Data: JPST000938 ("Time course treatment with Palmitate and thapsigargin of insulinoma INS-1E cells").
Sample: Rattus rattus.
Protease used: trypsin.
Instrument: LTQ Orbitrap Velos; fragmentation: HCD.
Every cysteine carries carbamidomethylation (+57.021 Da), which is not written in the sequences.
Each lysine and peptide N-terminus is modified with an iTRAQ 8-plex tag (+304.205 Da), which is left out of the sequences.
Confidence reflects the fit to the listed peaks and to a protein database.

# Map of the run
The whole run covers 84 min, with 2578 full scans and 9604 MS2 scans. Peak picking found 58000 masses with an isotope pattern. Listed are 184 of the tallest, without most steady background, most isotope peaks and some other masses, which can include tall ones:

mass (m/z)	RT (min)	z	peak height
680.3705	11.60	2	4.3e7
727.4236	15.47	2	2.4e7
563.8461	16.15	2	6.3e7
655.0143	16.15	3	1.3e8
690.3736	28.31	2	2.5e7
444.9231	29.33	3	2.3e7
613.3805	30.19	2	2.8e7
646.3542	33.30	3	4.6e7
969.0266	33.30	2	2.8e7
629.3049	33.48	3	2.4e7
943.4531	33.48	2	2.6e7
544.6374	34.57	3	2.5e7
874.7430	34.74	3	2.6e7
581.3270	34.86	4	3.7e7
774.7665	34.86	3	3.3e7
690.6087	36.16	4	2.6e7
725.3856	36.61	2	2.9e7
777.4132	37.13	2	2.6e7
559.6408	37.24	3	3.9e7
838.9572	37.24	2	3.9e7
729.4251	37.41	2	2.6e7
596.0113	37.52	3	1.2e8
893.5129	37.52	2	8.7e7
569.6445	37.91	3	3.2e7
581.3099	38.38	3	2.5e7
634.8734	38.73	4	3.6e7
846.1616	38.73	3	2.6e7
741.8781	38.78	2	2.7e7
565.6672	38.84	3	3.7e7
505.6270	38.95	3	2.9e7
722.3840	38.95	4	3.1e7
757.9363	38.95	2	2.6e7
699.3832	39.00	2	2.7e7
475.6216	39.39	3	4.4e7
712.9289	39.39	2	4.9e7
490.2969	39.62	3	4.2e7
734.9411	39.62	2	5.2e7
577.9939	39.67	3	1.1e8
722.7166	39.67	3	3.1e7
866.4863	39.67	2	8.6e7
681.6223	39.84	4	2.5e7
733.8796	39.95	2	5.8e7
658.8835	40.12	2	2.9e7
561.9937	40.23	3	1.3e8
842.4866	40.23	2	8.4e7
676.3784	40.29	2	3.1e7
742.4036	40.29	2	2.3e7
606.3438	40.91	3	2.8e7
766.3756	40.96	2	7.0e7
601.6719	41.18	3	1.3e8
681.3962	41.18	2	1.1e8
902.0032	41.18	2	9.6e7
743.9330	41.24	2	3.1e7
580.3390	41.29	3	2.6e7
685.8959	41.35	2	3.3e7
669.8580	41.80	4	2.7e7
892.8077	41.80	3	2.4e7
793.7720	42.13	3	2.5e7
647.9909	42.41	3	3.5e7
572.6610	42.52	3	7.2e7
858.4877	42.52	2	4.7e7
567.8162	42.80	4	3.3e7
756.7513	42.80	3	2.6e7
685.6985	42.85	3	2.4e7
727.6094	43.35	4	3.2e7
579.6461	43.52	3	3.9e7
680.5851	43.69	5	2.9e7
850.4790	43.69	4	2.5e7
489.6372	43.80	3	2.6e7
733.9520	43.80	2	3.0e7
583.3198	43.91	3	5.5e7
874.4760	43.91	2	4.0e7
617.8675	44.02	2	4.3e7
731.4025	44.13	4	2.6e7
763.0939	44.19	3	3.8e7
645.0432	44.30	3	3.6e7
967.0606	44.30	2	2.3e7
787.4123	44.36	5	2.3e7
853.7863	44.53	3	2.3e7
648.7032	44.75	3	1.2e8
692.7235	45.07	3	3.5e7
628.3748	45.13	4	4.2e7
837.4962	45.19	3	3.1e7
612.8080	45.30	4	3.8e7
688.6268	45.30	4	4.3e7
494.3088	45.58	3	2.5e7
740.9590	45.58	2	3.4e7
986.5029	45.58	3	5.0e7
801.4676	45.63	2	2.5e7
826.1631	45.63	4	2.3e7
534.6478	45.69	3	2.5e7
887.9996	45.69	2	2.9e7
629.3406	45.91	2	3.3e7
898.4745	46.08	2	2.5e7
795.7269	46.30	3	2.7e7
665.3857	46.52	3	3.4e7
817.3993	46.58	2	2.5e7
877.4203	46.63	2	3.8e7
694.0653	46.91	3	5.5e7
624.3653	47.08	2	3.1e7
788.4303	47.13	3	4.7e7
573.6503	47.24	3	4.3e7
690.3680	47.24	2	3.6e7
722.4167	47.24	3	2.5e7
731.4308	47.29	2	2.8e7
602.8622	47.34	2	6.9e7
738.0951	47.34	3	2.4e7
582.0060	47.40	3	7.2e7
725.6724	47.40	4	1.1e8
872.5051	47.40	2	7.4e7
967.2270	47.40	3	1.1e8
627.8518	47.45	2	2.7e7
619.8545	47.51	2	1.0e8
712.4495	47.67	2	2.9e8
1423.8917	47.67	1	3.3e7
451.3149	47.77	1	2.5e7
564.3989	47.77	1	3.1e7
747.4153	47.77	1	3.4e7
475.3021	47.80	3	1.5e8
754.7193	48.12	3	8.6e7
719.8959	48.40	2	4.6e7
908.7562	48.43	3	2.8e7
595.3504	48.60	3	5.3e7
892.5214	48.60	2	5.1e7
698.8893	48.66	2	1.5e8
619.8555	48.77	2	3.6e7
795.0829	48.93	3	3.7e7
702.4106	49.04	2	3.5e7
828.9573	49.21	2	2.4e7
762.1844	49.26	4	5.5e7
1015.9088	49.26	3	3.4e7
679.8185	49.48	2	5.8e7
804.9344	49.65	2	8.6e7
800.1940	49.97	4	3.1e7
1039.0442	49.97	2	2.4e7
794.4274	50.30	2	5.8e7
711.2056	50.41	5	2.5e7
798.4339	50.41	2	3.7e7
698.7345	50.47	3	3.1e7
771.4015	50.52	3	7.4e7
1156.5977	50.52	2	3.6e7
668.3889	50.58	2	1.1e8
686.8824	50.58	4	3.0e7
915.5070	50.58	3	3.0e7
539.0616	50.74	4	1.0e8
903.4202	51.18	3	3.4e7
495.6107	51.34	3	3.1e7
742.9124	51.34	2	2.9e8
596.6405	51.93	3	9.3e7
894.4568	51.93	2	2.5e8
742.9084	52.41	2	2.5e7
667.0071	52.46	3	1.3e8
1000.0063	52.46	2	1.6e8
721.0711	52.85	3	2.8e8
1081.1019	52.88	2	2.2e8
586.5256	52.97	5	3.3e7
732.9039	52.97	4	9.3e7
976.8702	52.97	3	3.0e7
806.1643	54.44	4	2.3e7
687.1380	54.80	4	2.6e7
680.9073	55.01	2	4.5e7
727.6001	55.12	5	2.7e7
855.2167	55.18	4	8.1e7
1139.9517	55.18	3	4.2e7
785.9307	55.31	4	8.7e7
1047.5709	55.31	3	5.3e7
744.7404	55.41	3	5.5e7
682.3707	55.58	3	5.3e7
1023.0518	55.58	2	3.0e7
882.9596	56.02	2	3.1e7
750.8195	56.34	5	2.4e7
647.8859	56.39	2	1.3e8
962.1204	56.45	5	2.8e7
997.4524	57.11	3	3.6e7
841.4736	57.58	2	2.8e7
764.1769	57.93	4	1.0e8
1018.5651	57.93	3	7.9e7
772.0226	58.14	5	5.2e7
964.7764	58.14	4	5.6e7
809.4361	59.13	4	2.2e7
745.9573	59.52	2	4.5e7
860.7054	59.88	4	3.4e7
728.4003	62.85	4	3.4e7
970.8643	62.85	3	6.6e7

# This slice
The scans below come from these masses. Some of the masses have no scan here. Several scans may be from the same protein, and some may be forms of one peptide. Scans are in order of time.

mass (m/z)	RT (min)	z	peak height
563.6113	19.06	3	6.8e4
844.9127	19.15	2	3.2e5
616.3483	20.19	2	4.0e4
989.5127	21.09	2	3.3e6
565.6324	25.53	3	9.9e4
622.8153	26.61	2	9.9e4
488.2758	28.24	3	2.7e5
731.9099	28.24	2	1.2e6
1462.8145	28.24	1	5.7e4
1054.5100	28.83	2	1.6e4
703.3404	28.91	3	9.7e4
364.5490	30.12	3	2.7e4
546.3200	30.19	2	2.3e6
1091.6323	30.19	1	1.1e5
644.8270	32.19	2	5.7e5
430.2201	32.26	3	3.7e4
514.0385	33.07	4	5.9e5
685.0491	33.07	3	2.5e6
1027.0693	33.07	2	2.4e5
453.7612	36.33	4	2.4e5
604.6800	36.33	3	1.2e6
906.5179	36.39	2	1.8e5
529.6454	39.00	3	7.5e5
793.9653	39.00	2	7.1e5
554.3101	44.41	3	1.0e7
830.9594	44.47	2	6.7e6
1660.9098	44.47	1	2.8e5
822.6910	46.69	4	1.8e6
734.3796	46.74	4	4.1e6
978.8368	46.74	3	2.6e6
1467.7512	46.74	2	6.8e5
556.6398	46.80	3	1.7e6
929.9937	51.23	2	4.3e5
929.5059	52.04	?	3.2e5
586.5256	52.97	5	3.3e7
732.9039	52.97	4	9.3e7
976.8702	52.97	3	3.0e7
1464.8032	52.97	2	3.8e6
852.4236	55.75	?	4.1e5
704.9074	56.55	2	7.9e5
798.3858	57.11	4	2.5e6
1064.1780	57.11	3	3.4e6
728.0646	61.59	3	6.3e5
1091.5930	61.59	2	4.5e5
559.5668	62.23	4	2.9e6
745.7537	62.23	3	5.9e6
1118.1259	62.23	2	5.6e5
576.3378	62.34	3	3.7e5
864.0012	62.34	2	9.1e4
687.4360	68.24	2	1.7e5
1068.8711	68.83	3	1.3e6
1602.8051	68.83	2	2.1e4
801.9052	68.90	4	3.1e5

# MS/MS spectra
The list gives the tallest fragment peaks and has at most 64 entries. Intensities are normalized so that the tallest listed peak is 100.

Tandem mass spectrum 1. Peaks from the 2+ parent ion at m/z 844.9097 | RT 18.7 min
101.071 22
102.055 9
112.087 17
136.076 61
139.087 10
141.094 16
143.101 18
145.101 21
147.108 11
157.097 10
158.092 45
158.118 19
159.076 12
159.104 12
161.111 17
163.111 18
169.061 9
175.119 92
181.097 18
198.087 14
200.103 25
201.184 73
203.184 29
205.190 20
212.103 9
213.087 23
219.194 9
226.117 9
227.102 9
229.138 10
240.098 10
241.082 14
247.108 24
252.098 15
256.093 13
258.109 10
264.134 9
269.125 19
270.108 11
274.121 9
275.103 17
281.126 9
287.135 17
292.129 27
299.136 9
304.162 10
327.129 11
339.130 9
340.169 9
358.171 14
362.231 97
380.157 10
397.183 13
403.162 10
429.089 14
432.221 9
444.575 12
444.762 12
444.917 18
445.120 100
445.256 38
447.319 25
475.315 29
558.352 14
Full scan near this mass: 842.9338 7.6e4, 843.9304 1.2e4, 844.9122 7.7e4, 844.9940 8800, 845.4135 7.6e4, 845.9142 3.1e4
Matched peaks: 175.12: y1; 304.16: y2; 432.22: y3; 362.23: b1; 475.32: b2; 158.09: y1-NH3; 287.14: y2-NH3; 558.35: b3-CH4SO; 447.32: a2; 101.07: imm. Q; 102.06: imm. E; 112.09: imm. R-NH3; 136.08: imm. Y
Call: GLM[Oxidation]EGSAQYQER
Est. probability: 0.90
Also possible: -

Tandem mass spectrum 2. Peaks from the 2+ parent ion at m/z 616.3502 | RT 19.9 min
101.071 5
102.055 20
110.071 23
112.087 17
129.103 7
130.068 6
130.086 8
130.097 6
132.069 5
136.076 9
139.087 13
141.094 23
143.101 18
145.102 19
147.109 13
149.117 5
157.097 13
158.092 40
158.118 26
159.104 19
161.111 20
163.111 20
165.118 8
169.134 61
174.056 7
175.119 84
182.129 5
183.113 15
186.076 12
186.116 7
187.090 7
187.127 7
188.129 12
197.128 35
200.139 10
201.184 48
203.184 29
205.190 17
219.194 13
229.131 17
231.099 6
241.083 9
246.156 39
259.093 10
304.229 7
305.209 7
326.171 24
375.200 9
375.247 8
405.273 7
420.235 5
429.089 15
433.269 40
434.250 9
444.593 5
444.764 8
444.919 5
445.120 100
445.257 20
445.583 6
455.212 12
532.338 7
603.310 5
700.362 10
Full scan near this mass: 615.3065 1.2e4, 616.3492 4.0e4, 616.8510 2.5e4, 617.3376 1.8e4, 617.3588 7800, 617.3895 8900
Matched peaks: 175.12: y1; 246.16: y2; 375.20: y3; 603.31: y5; 700.36: y6; 433.27: b1; 532.34: b2; 158.09: y1-NH3; 229.13: y2-NH3; 405.27: a1; 326.17: int PVE; 455.21: int PVEE; 101.07: imm. Q; 102.06: imm. E; 112.09: imm. R-NH3; 305.21: intact tag
Call: QVPVEEAR
Est. probability: 0.99
Also possible: -

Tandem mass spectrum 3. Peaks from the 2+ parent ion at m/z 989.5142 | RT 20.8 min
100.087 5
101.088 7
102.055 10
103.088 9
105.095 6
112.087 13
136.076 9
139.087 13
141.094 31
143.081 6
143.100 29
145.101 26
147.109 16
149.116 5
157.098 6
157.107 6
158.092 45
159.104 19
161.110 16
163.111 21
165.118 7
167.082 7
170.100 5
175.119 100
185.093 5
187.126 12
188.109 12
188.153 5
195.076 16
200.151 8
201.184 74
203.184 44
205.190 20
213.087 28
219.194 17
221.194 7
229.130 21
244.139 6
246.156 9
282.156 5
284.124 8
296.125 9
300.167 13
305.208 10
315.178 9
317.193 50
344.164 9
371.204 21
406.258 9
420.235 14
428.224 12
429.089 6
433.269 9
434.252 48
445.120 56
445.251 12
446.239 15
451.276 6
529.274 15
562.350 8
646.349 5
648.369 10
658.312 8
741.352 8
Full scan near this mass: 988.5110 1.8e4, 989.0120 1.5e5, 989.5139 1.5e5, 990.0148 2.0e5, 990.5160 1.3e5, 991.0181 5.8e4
Matched peaks: none made
Call: no confident match

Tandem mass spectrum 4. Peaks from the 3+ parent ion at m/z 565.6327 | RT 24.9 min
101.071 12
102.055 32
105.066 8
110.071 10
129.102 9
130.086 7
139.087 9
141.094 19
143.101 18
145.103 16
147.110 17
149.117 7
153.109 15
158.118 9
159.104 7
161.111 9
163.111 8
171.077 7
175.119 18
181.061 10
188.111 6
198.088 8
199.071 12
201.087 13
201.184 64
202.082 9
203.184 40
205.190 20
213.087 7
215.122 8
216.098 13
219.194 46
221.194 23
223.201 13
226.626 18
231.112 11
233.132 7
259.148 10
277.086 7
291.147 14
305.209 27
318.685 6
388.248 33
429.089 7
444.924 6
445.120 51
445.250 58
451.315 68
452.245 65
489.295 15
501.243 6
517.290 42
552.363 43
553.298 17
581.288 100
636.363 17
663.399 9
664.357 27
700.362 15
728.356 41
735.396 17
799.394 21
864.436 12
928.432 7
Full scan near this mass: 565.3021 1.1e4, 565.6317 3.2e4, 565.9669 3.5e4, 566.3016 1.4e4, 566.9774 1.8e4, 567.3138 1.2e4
Matched peaks: 451.32: y1; 552.36: y2; 452.25: b1; 581.29: b2; 728.36: b3; 799.39: b4; 928.43: b5; 663.40: y3-NH3; 517.29: b2-CH4SO; 664.36: b3-CH4SO; 735.40: b4-CH4SO; 864.44: b5-CH4SO; 553.30: a2; 700.36: a3; 101.07: imm. Q; 102.06: imm. E; 305.21: intact tag
Call: M[Oxidation]EFAESQTK
Est. probability: 0.99
Also possible: -

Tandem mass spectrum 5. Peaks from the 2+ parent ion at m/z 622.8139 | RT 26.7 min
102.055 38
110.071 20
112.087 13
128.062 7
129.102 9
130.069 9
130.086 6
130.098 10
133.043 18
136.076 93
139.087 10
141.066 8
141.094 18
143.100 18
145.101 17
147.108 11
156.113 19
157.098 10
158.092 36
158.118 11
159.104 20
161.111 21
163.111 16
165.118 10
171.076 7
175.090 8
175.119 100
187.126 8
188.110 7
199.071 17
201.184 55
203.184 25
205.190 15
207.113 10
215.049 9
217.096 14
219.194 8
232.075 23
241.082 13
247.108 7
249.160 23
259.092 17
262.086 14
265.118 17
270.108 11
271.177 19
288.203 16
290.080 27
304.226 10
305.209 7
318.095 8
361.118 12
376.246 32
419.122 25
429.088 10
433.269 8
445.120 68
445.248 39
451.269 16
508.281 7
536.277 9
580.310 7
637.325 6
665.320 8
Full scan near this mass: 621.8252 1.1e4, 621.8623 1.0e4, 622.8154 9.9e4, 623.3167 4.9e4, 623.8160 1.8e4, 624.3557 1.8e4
Matched peaks: 175.12: y1; 288.20: y2; 451.27: y3; 580.31: y4; 376.25: b1; 536.28: b2; 665.32: b3; 158.09: y1-NH3; 271.18: y2-NH3; 508.28: a2; 637.33: a3; 419.12: int CEE; 102.06: imm. E; 112.09: imm. R-NH3; 133.04: imm. C(cam); 136.08: imm. Y; 305.21: intact tag
Call: ACEEYLR
Est. probability: 0.99
Also possible: -

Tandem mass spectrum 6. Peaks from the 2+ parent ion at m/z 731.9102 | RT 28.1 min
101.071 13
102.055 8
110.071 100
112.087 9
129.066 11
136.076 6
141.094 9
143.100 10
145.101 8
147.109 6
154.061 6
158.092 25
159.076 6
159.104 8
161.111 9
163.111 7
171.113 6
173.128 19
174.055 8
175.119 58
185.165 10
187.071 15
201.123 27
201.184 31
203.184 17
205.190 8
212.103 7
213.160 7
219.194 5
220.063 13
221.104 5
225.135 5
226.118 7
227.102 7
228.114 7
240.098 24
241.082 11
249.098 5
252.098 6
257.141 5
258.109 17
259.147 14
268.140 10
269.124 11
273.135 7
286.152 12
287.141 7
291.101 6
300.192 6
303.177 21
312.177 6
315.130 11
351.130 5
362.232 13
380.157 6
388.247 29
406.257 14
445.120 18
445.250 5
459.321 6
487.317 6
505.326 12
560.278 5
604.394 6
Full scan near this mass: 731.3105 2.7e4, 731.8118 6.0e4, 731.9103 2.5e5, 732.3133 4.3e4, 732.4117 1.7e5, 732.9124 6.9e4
Matched peaks: 175.12: y1; 303.18: y2; 560.28: y4; 406.26: b1; 505.33: b2; 604.39: b3; 158.09: y1-NH3; 286.15: y2-NH3; 487.32: b2-H2O; 101.07: imm. Q; 102.06: imm. E; 112.09: imm. R-NH3
Call: TVVIGEQEQR
Est. probability: 0.99
Also possible: -

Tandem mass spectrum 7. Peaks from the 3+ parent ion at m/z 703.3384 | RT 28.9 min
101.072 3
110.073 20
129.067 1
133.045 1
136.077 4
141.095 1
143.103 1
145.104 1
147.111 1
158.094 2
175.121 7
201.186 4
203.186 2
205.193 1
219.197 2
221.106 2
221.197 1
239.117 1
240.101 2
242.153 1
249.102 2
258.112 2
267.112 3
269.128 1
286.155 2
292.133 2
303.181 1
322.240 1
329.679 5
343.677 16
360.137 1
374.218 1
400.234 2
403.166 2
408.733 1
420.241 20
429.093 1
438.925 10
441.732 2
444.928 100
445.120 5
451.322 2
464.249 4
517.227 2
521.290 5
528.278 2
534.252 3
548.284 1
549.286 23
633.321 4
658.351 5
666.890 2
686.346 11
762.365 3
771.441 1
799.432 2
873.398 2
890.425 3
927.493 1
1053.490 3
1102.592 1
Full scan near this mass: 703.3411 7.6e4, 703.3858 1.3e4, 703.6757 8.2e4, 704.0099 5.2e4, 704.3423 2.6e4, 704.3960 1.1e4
Matched peaks: 175.12: y1; 303.18: y2; 374.22: y3; 534.25: y4; 633.32: y5; 762.37: y6; 890.43: y7; 1053.49: y8; 420.24: b1; 549.29: b2; 686.35: b3; 343.68: b3 2+; 799.43: b4; 927.49: b5; 464.25: b5 2+; 528.28: b6 2+; 158.09: y1-NH3; 286.16: y2-NH3; 517.23: y4-NH3; 873.40: y7-NH3; 521.29: a2; 658.35: a3; 771.44: a4; 239.12: int EH-CO; 240.10: int QE-H2O; 242.15: int LQ; 249.10: int EH-H2O; 258.11: int QE; 267.11: int EH; 292.13: int QY; 360.14: int CAQ; 101.07: imm. Q; 110.07: imm. H; 133.05: imm. C(cam); 136.08: imm. Y
Call: DEHLQQYQEVCAQR
Est. probability: 0.99
Also possible: -

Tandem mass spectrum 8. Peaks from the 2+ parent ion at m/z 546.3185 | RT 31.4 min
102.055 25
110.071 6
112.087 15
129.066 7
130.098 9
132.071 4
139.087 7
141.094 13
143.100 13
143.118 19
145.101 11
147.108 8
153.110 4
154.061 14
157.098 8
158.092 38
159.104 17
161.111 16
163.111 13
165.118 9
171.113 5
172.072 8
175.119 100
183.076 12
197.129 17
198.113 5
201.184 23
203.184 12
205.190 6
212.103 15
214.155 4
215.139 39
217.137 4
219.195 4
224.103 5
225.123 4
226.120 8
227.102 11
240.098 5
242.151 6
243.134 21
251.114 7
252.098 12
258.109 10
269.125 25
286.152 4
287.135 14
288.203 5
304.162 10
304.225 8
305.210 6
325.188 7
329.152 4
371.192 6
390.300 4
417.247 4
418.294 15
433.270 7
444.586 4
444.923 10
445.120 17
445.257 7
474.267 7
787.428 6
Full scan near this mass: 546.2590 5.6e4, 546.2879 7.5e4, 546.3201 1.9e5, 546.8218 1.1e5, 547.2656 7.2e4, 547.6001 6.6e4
Matched peaks: 175.12: y1; 304.16: y2; 417.25: y3; 474.27: y4; 418.29: b1; 158.09: y1-NH3; 286.15: y2-H2O; 287.14: y2-NH3; 390.30: a1; 240.10: int EAG-H2O; 242.15: int AGI; 258.11: int EAG; 371.19: int EAGI; 102.06: imm. E; 112.09: imm. R-NH3; 305.21: intact tag
Call: IEAGIER
Est. probability: 0.90
Also possible: -

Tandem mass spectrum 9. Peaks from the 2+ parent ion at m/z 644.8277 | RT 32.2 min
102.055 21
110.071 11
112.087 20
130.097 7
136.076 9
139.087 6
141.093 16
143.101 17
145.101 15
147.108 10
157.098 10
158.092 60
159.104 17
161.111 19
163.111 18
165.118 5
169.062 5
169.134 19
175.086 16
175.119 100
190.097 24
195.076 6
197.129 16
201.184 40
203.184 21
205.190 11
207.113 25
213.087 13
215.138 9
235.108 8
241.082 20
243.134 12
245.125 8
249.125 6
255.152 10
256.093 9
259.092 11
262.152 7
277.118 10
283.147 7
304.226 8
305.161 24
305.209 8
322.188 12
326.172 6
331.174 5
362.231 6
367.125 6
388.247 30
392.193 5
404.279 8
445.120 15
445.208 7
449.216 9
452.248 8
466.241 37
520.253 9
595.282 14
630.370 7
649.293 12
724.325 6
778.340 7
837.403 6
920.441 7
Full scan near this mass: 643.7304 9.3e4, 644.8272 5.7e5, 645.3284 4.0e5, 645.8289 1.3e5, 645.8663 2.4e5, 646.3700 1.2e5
Matched peaks: 175.12: y1; 322.19: y2; 466.24: y4; 595.28: y5; 724.33: y6; 837.40: y7; 452.25: b1; 158.09: y1-NH3; 305.16: y2-NH3; 392.19: y3-NH3; 449.22: y4-NH3; 630.37: b3-CH4SO; 102.06: imm. E; 112.09: imm. R-NH3; 305.21: intact tag
Call: M[Oxidation]LEEGSFR
Est. probability: 0.99
Also possible: -

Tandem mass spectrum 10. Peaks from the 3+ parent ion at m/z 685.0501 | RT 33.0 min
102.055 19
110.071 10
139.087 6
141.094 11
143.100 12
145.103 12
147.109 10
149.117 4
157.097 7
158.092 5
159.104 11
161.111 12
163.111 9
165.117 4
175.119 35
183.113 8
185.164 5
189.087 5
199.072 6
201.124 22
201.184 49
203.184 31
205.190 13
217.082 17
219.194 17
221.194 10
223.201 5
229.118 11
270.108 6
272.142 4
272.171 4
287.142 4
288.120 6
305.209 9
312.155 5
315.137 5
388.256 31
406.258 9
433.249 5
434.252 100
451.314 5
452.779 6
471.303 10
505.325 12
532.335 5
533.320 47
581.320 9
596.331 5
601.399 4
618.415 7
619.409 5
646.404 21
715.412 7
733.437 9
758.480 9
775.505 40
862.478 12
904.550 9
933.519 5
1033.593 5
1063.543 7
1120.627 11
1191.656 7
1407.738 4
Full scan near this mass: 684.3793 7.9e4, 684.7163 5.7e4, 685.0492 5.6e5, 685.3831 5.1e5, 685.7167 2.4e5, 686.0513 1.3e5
Matched peaks: 175.12: y1; 775.51: y4; 388.26: y4 2+; 904.55: y5; 452.78: y5 2+; 1033.59: y6; 1120.63: y7; 1191.66: y8; 596.33: y8 2+; 1407.74: y10; 434.25: b1; 533.32: b2; 646.40: b3; 733.44: b4; 862.48: b5; 933.52: b6; 158.09: y1-NH3; 758.48: y4-NH3; 406.26: a1; 505.33: a2; 618.42: a3; 183.11: int LS-H2O; 189.09: int SE-CO; 199.07: int SE-H2O; 201.12: int LS; 217.08: int SE; 270.11: int SEA-H2O; 288.12: int SEA; 601.40: int PAK; 102.06: imm. E; 305.21: intact tag; 619.41: a3 M+1
Call: EVLSEASEEPAKR
Est. probability: 0.99
Also possible: -

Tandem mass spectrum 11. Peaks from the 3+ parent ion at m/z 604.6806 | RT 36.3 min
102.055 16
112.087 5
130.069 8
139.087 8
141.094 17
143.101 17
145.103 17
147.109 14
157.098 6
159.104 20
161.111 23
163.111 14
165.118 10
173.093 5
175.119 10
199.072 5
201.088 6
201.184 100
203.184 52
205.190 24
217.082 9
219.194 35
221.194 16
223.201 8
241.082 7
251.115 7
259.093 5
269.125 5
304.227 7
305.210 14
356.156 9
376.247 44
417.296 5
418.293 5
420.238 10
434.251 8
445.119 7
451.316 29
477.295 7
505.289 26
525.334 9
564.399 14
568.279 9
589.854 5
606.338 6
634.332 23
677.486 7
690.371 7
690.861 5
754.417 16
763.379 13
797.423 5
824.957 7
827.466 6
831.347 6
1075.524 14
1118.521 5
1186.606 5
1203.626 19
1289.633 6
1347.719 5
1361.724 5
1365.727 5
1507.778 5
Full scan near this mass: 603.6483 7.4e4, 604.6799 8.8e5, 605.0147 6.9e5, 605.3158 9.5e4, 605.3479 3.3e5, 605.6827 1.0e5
Matched peaks: 451.32: y1; 564.40: y2; 677.49: y3; 417.30: y4 2+; 525.33: y6 2+; 589.85: y7 2+; 376.25: b1; 505.29: b2; 634.33: b3; 763.38: b4; 568.28: b7 2+; 1361.72: b9; 1118.52: b7-NH3; 477.30: a2; 606.34: a3; 102.06: imm. E; 112.09: imm. R-NH3; 305.21: intact tag
Call: AEEESERLLK
Est. probability: 0.99
Also possible: -

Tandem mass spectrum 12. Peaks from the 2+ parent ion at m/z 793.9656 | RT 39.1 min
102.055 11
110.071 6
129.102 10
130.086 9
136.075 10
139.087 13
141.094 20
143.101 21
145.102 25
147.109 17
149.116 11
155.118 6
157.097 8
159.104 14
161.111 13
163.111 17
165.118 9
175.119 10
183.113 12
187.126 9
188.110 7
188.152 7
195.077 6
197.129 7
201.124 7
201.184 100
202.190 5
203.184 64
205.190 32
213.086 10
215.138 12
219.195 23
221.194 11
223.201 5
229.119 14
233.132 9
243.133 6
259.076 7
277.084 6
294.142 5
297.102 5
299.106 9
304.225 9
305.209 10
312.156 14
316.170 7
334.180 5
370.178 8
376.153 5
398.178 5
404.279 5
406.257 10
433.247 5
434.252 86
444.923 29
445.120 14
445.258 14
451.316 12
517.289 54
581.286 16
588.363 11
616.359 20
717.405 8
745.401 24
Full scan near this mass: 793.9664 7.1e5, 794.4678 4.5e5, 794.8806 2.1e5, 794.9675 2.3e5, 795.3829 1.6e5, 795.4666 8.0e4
Matched peaks: 451.32: y1; 434.25: b1; 581.29: b2; 517.29: b2-CH4SO; 616.36: b3-CH4SO; 745.40: b4-CH4SO; 406.26: a1; 102.06: imm. E; 305.21: intact tag
Call: EM[Oxidation]VEIITK
Est. probability: 0.90
Also possible: -

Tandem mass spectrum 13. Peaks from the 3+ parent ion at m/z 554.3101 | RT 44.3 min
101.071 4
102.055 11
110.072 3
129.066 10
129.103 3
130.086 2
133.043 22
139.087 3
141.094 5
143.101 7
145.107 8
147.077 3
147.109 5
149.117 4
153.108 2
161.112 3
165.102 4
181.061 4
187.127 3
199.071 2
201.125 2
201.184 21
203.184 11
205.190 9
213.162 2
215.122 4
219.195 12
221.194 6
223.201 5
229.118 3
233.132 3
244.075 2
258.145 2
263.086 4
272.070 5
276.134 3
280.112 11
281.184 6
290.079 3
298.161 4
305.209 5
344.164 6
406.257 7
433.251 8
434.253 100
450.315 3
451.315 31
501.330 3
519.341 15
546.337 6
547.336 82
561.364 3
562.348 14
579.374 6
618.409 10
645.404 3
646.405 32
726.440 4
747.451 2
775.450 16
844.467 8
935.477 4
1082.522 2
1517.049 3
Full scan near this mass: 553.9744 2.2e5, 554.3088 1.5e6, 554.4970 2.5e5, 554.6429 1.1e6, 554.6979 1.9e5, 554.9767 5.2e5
Matched peaks: 451.32: y1; 579.37: y2; 726.44: y3; 434.25: b1; 547.34: b2; 646.41: b3; 775.45: b4; 935.48: b5; 561.36: y2-H2O; 562.35: y2-NH3; 406.26: a1; 519.34: a2; 618.41: a3; 747.45: a4; 201.13: int VE-CO; 213.16: int LV; 229.12: int VE; 272.07: int EC-H2O; 276.13: int FQ; 290.08: int EC; 101.07: imm. Q; 102.06: imm. E; 133.04: imm. C(cam); 305.21: intact tag
Call: ELVECFQK
Est. probability: 0.99
Also possible: -

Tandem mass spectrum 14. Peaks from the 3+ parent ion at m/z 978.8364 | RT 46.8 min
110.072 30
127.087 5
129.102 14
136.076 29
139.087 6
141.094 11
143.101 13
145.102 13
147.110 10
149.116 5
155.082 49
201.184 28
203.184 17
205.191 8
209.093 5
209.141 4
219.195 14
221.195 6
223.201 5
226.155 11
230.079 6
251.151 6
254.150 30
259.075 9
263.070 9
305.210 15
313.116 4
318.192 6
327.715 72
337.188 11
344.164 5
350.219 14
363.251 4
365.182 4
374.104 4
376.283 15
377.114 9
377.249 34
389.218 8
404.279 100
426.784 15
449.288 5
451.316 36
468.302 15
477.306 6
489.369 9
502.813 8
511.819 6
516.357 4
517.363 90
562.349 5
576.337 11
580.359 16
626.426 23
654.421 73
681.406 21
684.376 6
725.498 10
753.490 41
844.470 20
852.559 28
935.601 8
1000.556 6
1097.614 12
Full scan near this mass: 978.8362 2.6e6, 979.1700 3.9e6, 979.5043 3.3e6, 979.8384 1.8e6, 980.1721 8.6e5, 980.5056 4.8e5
Matched peaks: 451.32: y1; 580.36: y2; 681.41: y3; 844.47: y4; 1000.56: y6; 1097.61: y7; 404.28: b1; 517.36: b2; 654.42: b3; 327.72: b3 2+; 753.49: b4; 377.25: b4 2+; 852.56: b5; 426.78: b5 2+; 477.31: b6 2+; 562.35: y2-H2O; 935.60: b6-H2O; 468.30: b6-H2O 2+; 511.82: b7-H2O 2+; 576.34: b8-H2O 2+; 376.28: a1; 489.37: a2; 626.43: a3; 725.50: a4; 127.09: int PG-CO; 155.08: int PG; 230.08: int DN; 251.15: int IH; 254.15: int PGV; 263.07: int M[Oxidation]D; 350.22: int IHV; 377.11: int M[Oxidation]DN; 449.29: int IHVV; 110.07: imm. H; 136.08: imm. Y; 305.21: intact tag
Call: VIHVVTSEM[Oxidation]DNYEPGVYTEK
Est. probability: 0.99
Also possible: -

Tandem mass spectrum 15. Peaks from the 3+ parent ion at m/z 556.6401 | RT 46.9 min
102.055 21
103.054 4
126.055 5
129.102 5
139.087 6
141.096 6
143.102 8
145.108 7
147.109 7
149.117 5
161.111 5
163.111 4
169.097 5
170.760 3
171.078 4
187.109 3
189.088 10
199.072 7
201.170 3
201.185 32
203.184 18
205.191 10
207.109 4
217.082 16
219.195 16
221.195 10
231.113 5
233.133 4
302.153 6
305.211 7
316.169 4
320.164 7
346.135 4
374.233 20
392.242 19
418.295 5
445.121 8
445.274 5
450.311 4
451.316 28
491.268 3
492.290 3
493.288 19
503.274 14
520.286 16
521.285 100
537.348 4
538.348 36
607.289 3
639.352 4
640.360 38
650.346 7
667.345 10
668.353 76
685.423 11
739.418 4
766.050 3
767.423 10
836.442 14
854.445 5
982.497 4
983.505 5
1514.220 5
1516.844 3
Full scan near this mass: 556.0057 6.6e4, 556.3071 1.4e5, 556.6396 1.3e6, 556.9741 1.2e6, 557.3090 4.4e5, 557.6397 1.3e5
Matched peaks: 451.32: y1; 538.35: y2; 685.42: y3; 392.24: b1; 521.29: b2; 668.35: b3; 767.42: b4; 854.45: b5; 983.51: b6; 503.27: b2-H2O; 650.35: b3-H2O; 836.44: b5-H2O; 493.29: a2; 640.36: a3; 739.42: a4; 169.10: int VS-H2O; 187.11: int VS; 189.09: int SE-CO; 199.07: int SE-H2O; 217.08: int SE; 102.06: imm. E; 305.21: intact tag
Call: SEFVSEFSK
Est. probability: 0.99
Also possible: -

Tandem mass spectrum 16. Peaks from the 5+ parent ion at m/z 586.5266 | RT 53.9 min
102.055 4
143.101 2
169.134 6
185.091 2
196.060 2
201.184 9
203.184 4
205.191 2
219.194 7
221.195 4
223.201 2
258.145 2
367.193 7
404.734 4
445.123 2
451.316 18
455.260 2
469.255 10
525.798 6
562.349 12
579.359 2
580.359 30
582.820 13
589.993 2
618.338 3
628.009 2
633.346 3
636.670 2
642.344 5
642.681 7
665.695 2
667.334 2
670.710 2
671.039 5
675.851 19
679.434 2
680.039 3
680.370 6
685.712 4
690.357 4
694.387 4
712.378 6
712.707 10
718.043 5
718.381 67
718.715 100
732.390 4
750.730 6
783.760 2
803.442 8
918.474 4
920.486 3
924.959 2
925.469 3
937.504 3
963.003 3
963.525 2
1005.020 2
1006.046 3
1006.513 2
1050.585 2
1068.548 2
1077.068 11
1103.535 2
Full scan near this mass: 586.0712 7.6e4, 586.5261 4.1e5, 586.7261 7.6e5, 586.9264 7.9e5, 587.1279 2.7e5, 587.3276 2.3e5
Matched peaks: 451.32: y1; 580.36: y2; 404.73: b4 2+; 937.50: b5; 469.26: b5 2+; 1050.59: b6; 525.80: b6 2+; 582.82: b7 2+; 618.34: b8 2+; 675.85: b9 2+; 732.39: b10 2+; 963.00: b14 2+; 642.34: b14 3+; 680.04: b15 3+; 1077.07: b16 2+; 718.38: b16 3+; 750.73: b17 3+; 783.76: b18 3+; 562.35: y2-H2O; 920.49: b5-NH3; 667.33: b9-NH3 2+; 1068.55: b16-NH3 2+; 102.06: imm. E; 642.68: b14 3+ M+1; 680.37: b15 3+ M+1; 718.72: b16 3+ M+1
Call: ARFEELNADLFRGTLDPVEK
Est. probability: 0.99
Also possible: -

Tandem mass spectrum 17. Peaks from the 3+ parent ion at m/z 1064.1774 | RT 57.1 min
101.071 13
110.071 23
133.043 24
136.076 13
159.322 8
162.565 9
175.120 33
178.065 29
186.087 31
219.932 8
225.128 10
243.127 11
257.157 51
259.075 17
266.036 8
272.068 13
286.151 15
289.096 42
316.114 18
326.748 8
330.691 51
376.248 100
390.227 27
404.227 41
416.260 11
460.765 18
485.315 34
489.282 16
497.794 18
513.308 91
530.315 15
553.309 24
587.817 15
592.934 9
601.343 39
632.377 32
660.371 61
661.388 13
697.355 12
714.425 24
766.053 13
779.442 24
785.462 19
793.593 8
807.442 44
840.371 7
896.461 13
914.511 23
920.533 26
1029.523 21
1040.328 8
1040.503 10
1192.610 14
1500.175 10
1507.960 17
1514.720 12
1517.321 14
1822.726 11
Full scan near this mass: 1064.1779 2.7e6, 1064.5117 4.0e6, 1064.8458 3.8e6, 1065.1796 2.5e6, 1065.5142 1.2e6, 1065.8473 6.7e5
Matched peaks: 175.12: y1; 416.26: y3; 530.32: y4; 601.34: y5; 714.43: y6; 785.46: y7; 914.51: y8; 1029.52: y9; 1192.61: y10; 376.25: b1; 513.31: b2; 257.16: b2 2+; 660.37: b3; 330.69: b3 2+; 807.44: b4; 404.23: b4 2+; 920.53: b5; 460.77: b5 2+; 489.28: b6 2+; 553.31: b7 2+; 697.36: b9 2+; 286.15: y2-NH3; 1500.18: b23-NH3 2+; 485.32: a2; 632.38: a3; 779.44: a4; 186.09: int GQ; 289.10: int QC; 316.11: int DEA; 101.07: imm. Q; 110.07: imm. H; 133.04: imm. C(cam); 136.08: imm. Y
Call: AHFFLGQCQLEM[Oxidation]ESYDEAIANLQR
Est. probability: 0.99
Also possible: -

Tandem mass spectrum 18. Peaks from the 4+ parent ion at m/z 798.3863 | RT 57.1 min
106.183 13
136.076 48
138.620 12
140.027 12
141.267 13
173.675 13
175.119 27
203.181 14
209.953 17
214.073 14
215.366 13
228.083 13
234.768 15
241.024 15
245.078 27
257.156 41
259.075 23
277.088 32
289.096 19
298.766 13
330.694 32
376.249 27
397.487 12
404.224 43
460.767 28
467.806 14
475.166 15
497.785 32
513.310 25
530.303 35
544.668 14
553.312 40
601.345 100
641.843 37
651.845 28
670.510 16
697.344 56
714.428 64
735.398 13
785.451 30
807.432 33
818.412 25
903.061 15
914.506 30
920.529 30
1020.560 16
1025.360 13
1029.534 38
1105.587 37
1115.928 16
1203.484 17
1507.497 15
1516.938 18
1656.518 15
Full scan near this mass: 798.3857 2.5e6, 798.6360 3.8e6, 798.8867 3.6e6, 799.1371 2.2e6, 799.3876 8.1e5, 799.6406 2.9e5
The same neutral mass as scan 17, in a different charge state and at about the same time. Recurring here: that scan's b9 2+, y1, y4, y5, y6, y7, y8 and y9.
Matched peaks: 175.12: y1; 530.30: y4; 601.35: y5; 714.43: y6; 785.45: y7; 914.51: y8; 1029.53: y9; 376.25: b1; 513.31: b2; 257.16: b2 2+; 330.69: b3 2+; 807.43: b4; 404.22: b4 2+; 920.53: b5; 460.77: b5 2+; 1105.59: b7; 553.31: b7 2+; 697.34: b9 2+; 818.41: b11 2+; 245.08: int DE; 259.08: int EM[Oxidation]-H2O; 277.09: int EM[Oxidation]; 289.10: int QC; 136.08: imm. Y
Call: AHFFLGQCQLEM[Oxidation]ESYDEAIANLQR
Est. probability: 0.99
Also possible: -

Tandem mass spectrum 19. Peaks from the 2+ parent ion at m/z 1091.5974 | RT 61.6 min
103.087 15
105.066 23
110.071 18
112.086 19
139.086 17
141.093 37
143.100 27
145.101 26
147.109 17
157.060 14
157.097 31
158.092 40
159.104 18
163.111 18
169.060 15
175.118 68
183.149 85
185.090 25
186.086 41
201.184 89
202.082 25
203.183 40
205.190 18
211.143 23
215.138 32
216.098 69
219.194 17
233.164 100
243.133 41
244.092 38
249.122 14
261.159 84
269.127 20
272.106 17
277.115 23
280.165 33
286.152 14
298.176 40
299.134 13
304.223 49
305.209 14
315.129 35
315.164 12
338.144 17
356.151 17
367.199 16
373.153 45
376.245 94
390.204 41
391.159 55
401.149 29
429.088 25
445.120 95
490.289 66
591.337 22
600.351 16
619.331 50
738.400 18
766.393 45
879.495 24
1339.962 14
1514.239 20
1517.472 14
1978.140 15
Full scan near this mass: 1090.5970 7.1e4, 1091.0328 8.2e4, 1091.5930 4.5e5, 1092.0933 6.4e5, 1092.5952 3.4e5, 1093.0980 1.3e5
Matched peaks: 175.12: y1; 390.20: y3; 600.35: y5; 376.25: b1; 490.29: b2; 619.33: b3; 766.39: b4; 879.50: b5; 158.09: y1-NH3; 286.15: y2-NH3; 591.34: a3; 738.40: a4; 280.17: int SPI-H2O; 298.18: int SPI; 299.13: int NSP; 315.16: int LNS; 373.15: int NEF-H2O; 391.16: int NEF; 112.09: imm. R-NH3; 305.21: intact tag
Call: ANEFIFLELNSPISQR
Est. probability: 0.99
Also possible: -

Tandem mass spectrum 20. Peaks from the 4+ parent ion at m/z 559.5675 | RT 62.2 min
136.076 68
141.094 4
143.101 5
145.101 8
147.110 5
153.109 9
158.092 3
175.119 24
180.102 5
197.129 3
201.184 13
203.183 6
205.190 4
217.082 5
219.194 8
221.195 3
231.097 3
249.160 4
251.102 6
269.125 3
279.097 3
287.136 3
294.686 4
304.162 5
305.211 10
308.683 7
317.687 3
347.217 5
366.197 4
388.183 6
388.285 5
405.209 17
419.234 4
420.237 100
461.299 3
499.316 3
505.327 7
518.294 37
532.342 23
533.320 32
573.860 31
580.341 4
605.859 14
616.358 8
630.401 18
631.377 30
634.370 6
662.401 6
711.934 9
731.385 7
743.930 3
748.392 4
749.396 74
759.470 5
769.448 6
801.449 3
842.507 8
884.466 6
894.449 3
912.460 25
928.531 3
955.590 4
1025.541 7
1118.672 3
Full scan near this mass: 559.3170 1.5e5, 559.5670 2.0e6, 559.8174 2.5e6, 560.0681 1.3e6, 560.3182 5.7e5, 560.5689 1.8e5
Matched peaks: 175.12: y1; 304.16: y2; 405.21: y3; 518.29: y4; 631.38: y5; 532.34: y6 2+; 605.86: y7 2+; 662.40: y8 2+; 743.93: y9 2+; 801.45: y10 2+; 420.24: b1; 533.32: b2; 634.37: b3; 749.40: b4; 912.46: b5; 1025.54: b6; 158.09: y1-NH3; 287.14: y2-NH3; 388.18: y3-NH3; 573.86: y7-CH4SO 2+; 630.40: y8-CH4SO 2+; 711.93: y9-CH4SO 2+; 769.45: y10-CH4SO 2+; 616.36: b3-H2O; 731.39: b4-H2O; 894.45: b5-H2O; 505.33: a2; 884.47: a5; 217.08: int TD; 231.10: int TE; 251.10: int DY-CO; 279.10: int DY; 580.34: int M[Oxidation]K; 136.08: imm. Y; 305.21: intact tag
Call: DLTDYLM[Oxidation]KILTER
Est. probability: 0.99
Also possible: -

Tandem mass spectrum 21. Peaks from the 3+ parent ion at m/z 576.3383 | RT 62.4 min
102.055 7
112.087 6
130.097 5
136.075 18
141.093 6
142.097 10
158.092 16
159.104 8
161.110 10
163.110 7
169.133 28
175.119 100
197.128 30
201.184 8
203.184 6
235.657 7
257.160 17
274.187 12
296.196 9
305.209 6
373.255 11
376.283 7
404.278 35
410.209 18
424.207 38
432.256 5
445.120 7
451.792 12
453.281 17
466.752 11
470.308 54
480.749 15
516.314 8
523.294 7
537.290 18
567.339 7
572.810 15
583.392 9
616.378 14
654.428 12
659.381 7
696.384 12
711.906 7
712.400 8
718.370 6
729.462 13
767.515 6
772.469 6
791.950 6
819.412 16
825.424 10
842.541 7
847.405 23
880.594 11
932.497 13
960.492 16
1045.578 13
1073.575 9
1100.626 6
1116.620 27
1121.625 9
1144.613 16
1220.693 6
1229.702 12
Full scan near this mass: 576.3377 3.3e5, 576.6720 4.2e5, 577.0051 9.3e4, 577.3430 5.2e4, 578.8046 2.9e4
Matched peaks: 175.12: y1; 274.19: y2; 373.26: y3; 470.31: y4; 235.66: y4 2+; 583.39: y5; 654.43: y6; 767.52: y7; 880.59: y8; 404.28: b1; 567.34: b2; 718.37: b3; 847.41: b4; 960.49: b5; 1073.58: b6; 1144.61: b7; 158.09: y1-NH3; 257.16: y2-NH3; 453.28: y4-NH3; 376.28: a1; 819.41: a4; 932.50: a5; 1045.58: a6; 1116.62: a7; 169.13: int PV-CO; 197.13: int PV; 296.20: int PVV; 102.06: imm. E; 112.09: imm. R-NH3; 136.08: imm. Y; 305.21: intact tag
Call: VYEELLAIPVVR with a sodium ion in place of a proton (+21.982 Da); the site is not settled
Est. probability: 0.90
Also possible: -

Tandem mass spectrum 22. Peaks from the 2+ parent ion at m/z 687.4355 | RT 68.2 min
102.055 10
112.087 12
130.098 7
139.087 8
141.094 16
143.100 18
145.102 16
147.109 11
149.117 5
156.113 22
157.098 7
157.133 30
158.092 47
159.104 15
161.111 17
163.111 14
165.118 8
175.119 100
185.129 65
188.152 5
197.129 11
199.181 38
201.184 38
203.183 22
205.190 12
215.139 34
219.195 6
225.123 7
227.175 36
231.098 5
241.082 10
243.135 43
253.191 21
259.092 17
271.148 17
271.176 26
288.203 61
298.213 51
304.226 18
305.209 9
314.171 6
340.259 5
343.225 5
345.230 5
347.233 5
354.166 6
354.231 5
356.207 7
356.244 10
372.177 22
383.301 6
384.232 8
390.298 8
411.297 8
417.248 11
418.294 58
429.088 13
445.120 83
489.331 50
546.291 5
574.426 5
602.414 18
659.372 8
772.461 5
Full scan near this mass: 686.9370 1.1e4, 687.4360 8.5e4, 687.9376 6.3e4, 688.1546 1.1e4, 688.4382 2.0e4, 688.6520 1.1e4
Matched peaks: 175.12: y1; 288.20: y2; 417.25: y3; 546.29: y4; 659.37: y5; 772.46: y6; 418.29: b1; 489.33: b2; 602.41: b3; 158.09: y1-NH3; 271.18: y2-NH3; 390.30: a1; 574.43: a3; 298.21: int AII; 340.26: int IIL; 354.17: int LEE-H2O; 372.18: int LEE; 411.30: int AIIL; 102.06: imm. E; 112.09: imm. R-NH3; 305.21: intact tag
Call: LAIILEELR
Est. probability: 0.99
Also possible: -

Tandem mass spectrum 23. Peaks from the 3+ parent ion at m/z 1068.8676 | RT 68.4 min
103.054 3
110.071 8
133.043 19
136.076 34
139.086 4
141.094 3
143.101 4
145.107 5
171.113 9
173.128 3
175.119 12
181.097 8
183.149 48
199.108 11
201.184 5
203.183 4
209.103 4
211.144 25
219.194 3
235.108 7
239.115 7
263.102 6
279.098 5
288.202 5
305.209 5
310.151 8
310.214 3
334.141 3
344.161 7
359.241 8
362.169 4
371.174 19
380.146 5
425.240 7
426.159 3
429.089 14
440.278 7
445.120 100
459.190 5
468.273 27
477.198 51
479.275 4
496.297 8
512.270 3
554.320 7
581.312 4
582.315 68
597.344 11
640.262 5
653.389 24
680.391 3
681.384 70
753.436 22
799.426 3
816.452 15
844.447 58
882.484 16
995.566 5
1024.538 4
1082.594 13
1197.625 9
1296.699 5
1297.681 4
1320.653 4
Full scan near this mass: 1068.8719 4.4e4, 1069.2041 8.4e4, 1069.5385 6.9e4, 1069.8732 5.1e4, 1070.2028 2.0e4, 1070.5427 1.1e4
Matched peaks: 175.12: y1; 288.20: y2; 359.24: y3; 496.30: y4; 597.34: y5; 753.44: y7; 882.48: y8; 995.57: y9; 1082.59: y10; 1197.63: y11; 1296.70: y12; 468.27: b1; 582.32: b2; 681.38: b3; 844.45: b4; 1320.65: b8; 479.28: y4-NH3; 1024.54: b6-H2O; 440.28: a1; 554.32: a2; 653.39: a3; 816.45: a4; 171.11: int PT-CO; 181.10: int PT-H2O; 183.15: int PI-CO; 199.11: int PT; 209.10: int HA; 211.14: int PI; 235.11: int DF-CO; 239.12: int TH; 263.10: int DF; 279.10: int YD; 310.15: int THA; 310.21: int PIV; 334.14: int DFA; 344.16: int YPT-H2O; 362.17: int YPT; 371.17: int CPI; 380.15: int TYD; 425.24: int PIVD; 426.16: int YDF; 477.20: int PTYD; 512.27: int PIVDS; 110.07: imm. H; 133.04: imm. C(cam); 136.08: imm. Y; 305.21: intact tag; 1297.68: y12 M+1
Call: YNVYPTYDFACPIVDSIEGVTHALR
Est. probability: 0.99
Also possible: -

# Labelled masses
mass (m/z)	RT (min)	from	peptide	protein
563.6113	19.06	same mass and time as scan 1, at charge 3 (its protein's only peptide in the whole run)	GLM[Oxidation]EGSAQYQER	Ecd (rests on one peptide)
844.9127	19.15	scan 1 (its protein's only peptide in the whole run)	GLM[Oxidation]EGSAQYQER	Ecd (rests on one peptide)
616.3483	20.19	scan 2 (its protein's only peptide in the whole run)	QVPVEEAR	Ralb (rests on one peptide)
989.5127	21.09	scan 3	unlabelled	-
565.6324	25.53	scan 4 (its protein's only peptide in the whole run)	M[Oxidation]EFAESQTK	Pre-mRNA-splicing factor CWC22 homolog (A0ABK0LKE9) (rests on one peptide)
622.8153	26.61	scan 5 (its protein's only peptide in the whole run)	ACEEYLR	Mroh1 (rests on one peptide)
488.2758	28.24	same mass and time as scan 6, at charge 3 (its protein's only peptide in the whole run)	TVVIGEQEQR	Prune2 (rests on one peptide)
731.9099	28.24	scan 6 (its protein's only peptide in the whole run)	TVVIGEQEQR	Prune2 (rests on one peptide)
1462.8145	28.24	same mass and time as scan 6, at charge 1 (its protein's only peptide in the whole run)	TVVIGEQEQR	Prune2 (rests on one peptide)
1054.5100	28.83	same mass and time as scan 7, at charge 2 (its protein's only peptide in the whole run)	DEHLQQYQEVCAQR	Fkbp15 (rests on one peptide)
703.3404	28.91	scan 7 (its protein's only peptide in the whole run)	DEHLQQYQEVCAQR	Fkbp15 (rests on one peptide)
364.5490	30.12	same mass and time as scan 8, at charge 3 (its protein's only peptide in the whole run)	IEAGIER	Gng7 (rests on one peptide)
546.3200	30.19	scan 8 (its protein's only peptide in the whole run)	IEAGIER	Gng7 (rests on one peptide)
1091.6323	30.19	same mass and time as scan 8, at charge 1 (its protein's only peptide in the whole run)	IEAGIER	Gng7 (rests on one peptide)
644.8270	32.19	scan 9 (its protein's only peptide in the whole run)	M[Oxidation]LEEGSFR	Derl3 (rests on one peptide)
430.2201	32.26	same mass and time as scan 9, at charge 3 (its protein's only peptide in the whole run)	M[Oxidation]LEEGSFR	Derl3 (rests on one peptide)
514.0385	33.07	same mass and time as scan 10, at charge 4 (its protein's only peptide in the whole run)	EVLSEASEEPAKR	Uri1 (rests on one peptide)
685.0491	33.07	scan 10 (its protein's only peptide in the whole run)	EVLSEASEEPAKR	Uri1 (rests on one peptide)
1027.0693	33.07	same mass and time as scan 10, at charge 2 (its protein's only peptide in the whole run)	EVLSEASEEPAKR	Uri1 (rests on one peptide)
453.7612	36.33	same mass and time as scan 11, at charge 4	AEEESERLLK	Asns
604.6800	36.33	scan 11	AEEESERLLK	Asns
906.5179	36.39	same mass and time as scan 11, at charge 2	AEEESERLLK	Asns
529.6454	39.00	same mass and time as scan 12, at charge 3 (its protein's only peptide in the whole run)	EM[Oxidation]VEIITK	Pmpca (rests on one peptide)
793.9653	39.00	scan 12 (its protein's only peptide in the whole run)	EM[Oxidation]VEIITK	Pmpca (rests on one peptide)
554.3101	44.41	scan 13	ELVECFQK	Ech1
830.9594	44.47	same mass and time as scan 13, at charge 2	ELVECFQK	Ech1
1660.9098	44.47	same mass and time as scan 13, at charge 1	ELVECFQK	Ech1
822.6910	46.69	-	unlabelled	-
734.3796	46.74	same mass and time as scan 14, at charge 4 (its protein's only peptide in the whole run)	VIHVVTSEM[Oxidation]DNYEPGVYTEK	Ctnna1 (rests on one peptide)
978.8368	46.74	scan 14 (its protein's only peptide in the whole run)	VIHVVTSEM[Oxidation]DNYEPGVYTEK	Ctnna1 (rests on one peptide)
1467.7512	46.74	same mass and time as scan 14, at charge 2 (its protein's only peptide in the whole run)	VIHVVTSEM[Oxidation]DNYEPGVYTEK	Ctnna1 (rests on one peptide)
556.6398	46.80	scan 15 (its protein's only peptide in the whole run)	SEFVSEFSK	Syne2 (rests on one peptide)
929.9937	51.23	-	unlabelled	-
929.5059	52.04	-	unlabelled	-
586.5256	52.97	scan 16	ARFEELNADLFRGTLDPVEK	Hspa8
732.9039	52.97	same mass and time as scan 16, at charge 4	ARFEELNADLFRGTLDPVEK	Hspa8
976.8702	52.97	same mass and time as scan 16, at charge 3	ARFEELNADLFRGTLDPVEK	Hspa8
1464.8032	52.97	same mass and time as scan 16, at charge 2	ARFEELNADLFRGTLDPVEK	Hspa8
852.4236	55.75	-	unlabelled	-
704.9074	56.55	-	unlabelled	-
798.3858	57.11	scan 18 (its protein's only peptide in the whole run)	AHFFLGQCQLEM[Oxidation]ESYDEAIANLQR	Stub1 (rests on one peptide)
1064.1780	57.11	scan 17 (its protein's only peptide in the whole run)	AHFFLGQCQLEM[Oxidation]ESYDEAIANLQR	Stub1 (rests on one peptide)
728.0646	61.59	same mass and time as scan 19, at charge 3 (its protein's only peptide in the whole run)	ANEFIFLELNSPISQR	Senp7 (rests on one peptide)
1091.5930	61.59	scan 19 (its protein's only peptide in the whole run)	ANEFIFLELNSPISQR	Senp7 (rests on one peptide)
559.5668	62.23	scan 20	DLTDYLM[Oxidation]KILTER	Actg1 (or a close relative)
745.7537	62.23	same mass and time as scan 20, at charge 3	DLTDYLM[Oxidation]KILTER	Actg1 (or a close relative)
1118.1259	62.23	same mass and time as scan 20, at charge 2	DLTDYLM[Oxidation]KILTER	Actg1 (or a close relative)
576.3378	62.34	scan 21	VYEELLAIPVVR + a sodium ion in place of a proton (+21.982 Da) (site open)	Eprs1
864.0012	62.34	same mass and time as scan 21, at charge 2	VYEELLAIPVVR and a sodium ion in place of a proton (+21.982 Da), position not fixed by the fragments	Eprs1
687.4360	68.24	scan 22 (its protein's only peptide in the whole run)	LAIILEELR	Tmcc3 (rests on one peptide)
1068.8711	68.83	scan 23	YNVYPTYDFACPIVDSIEGVTHALR	Eprs1
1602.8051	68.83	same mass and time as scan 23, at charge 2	YNVYPTYDFACPIVDSIEGVTHALR	Eprs1
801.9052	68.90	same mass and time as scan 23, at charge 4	YNVYPTYDFACPIVDSIEGVTHALR	Eprs1

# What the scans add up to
- Scans 21 and 23: 2 peptides of Bifunctional glutamate/proline--tRNA ligase (Eprs1, A0A8I6GJ92, Rattus norvegicus). These scans cover residues 371-395 and 1203-1214 of its 1519 residues.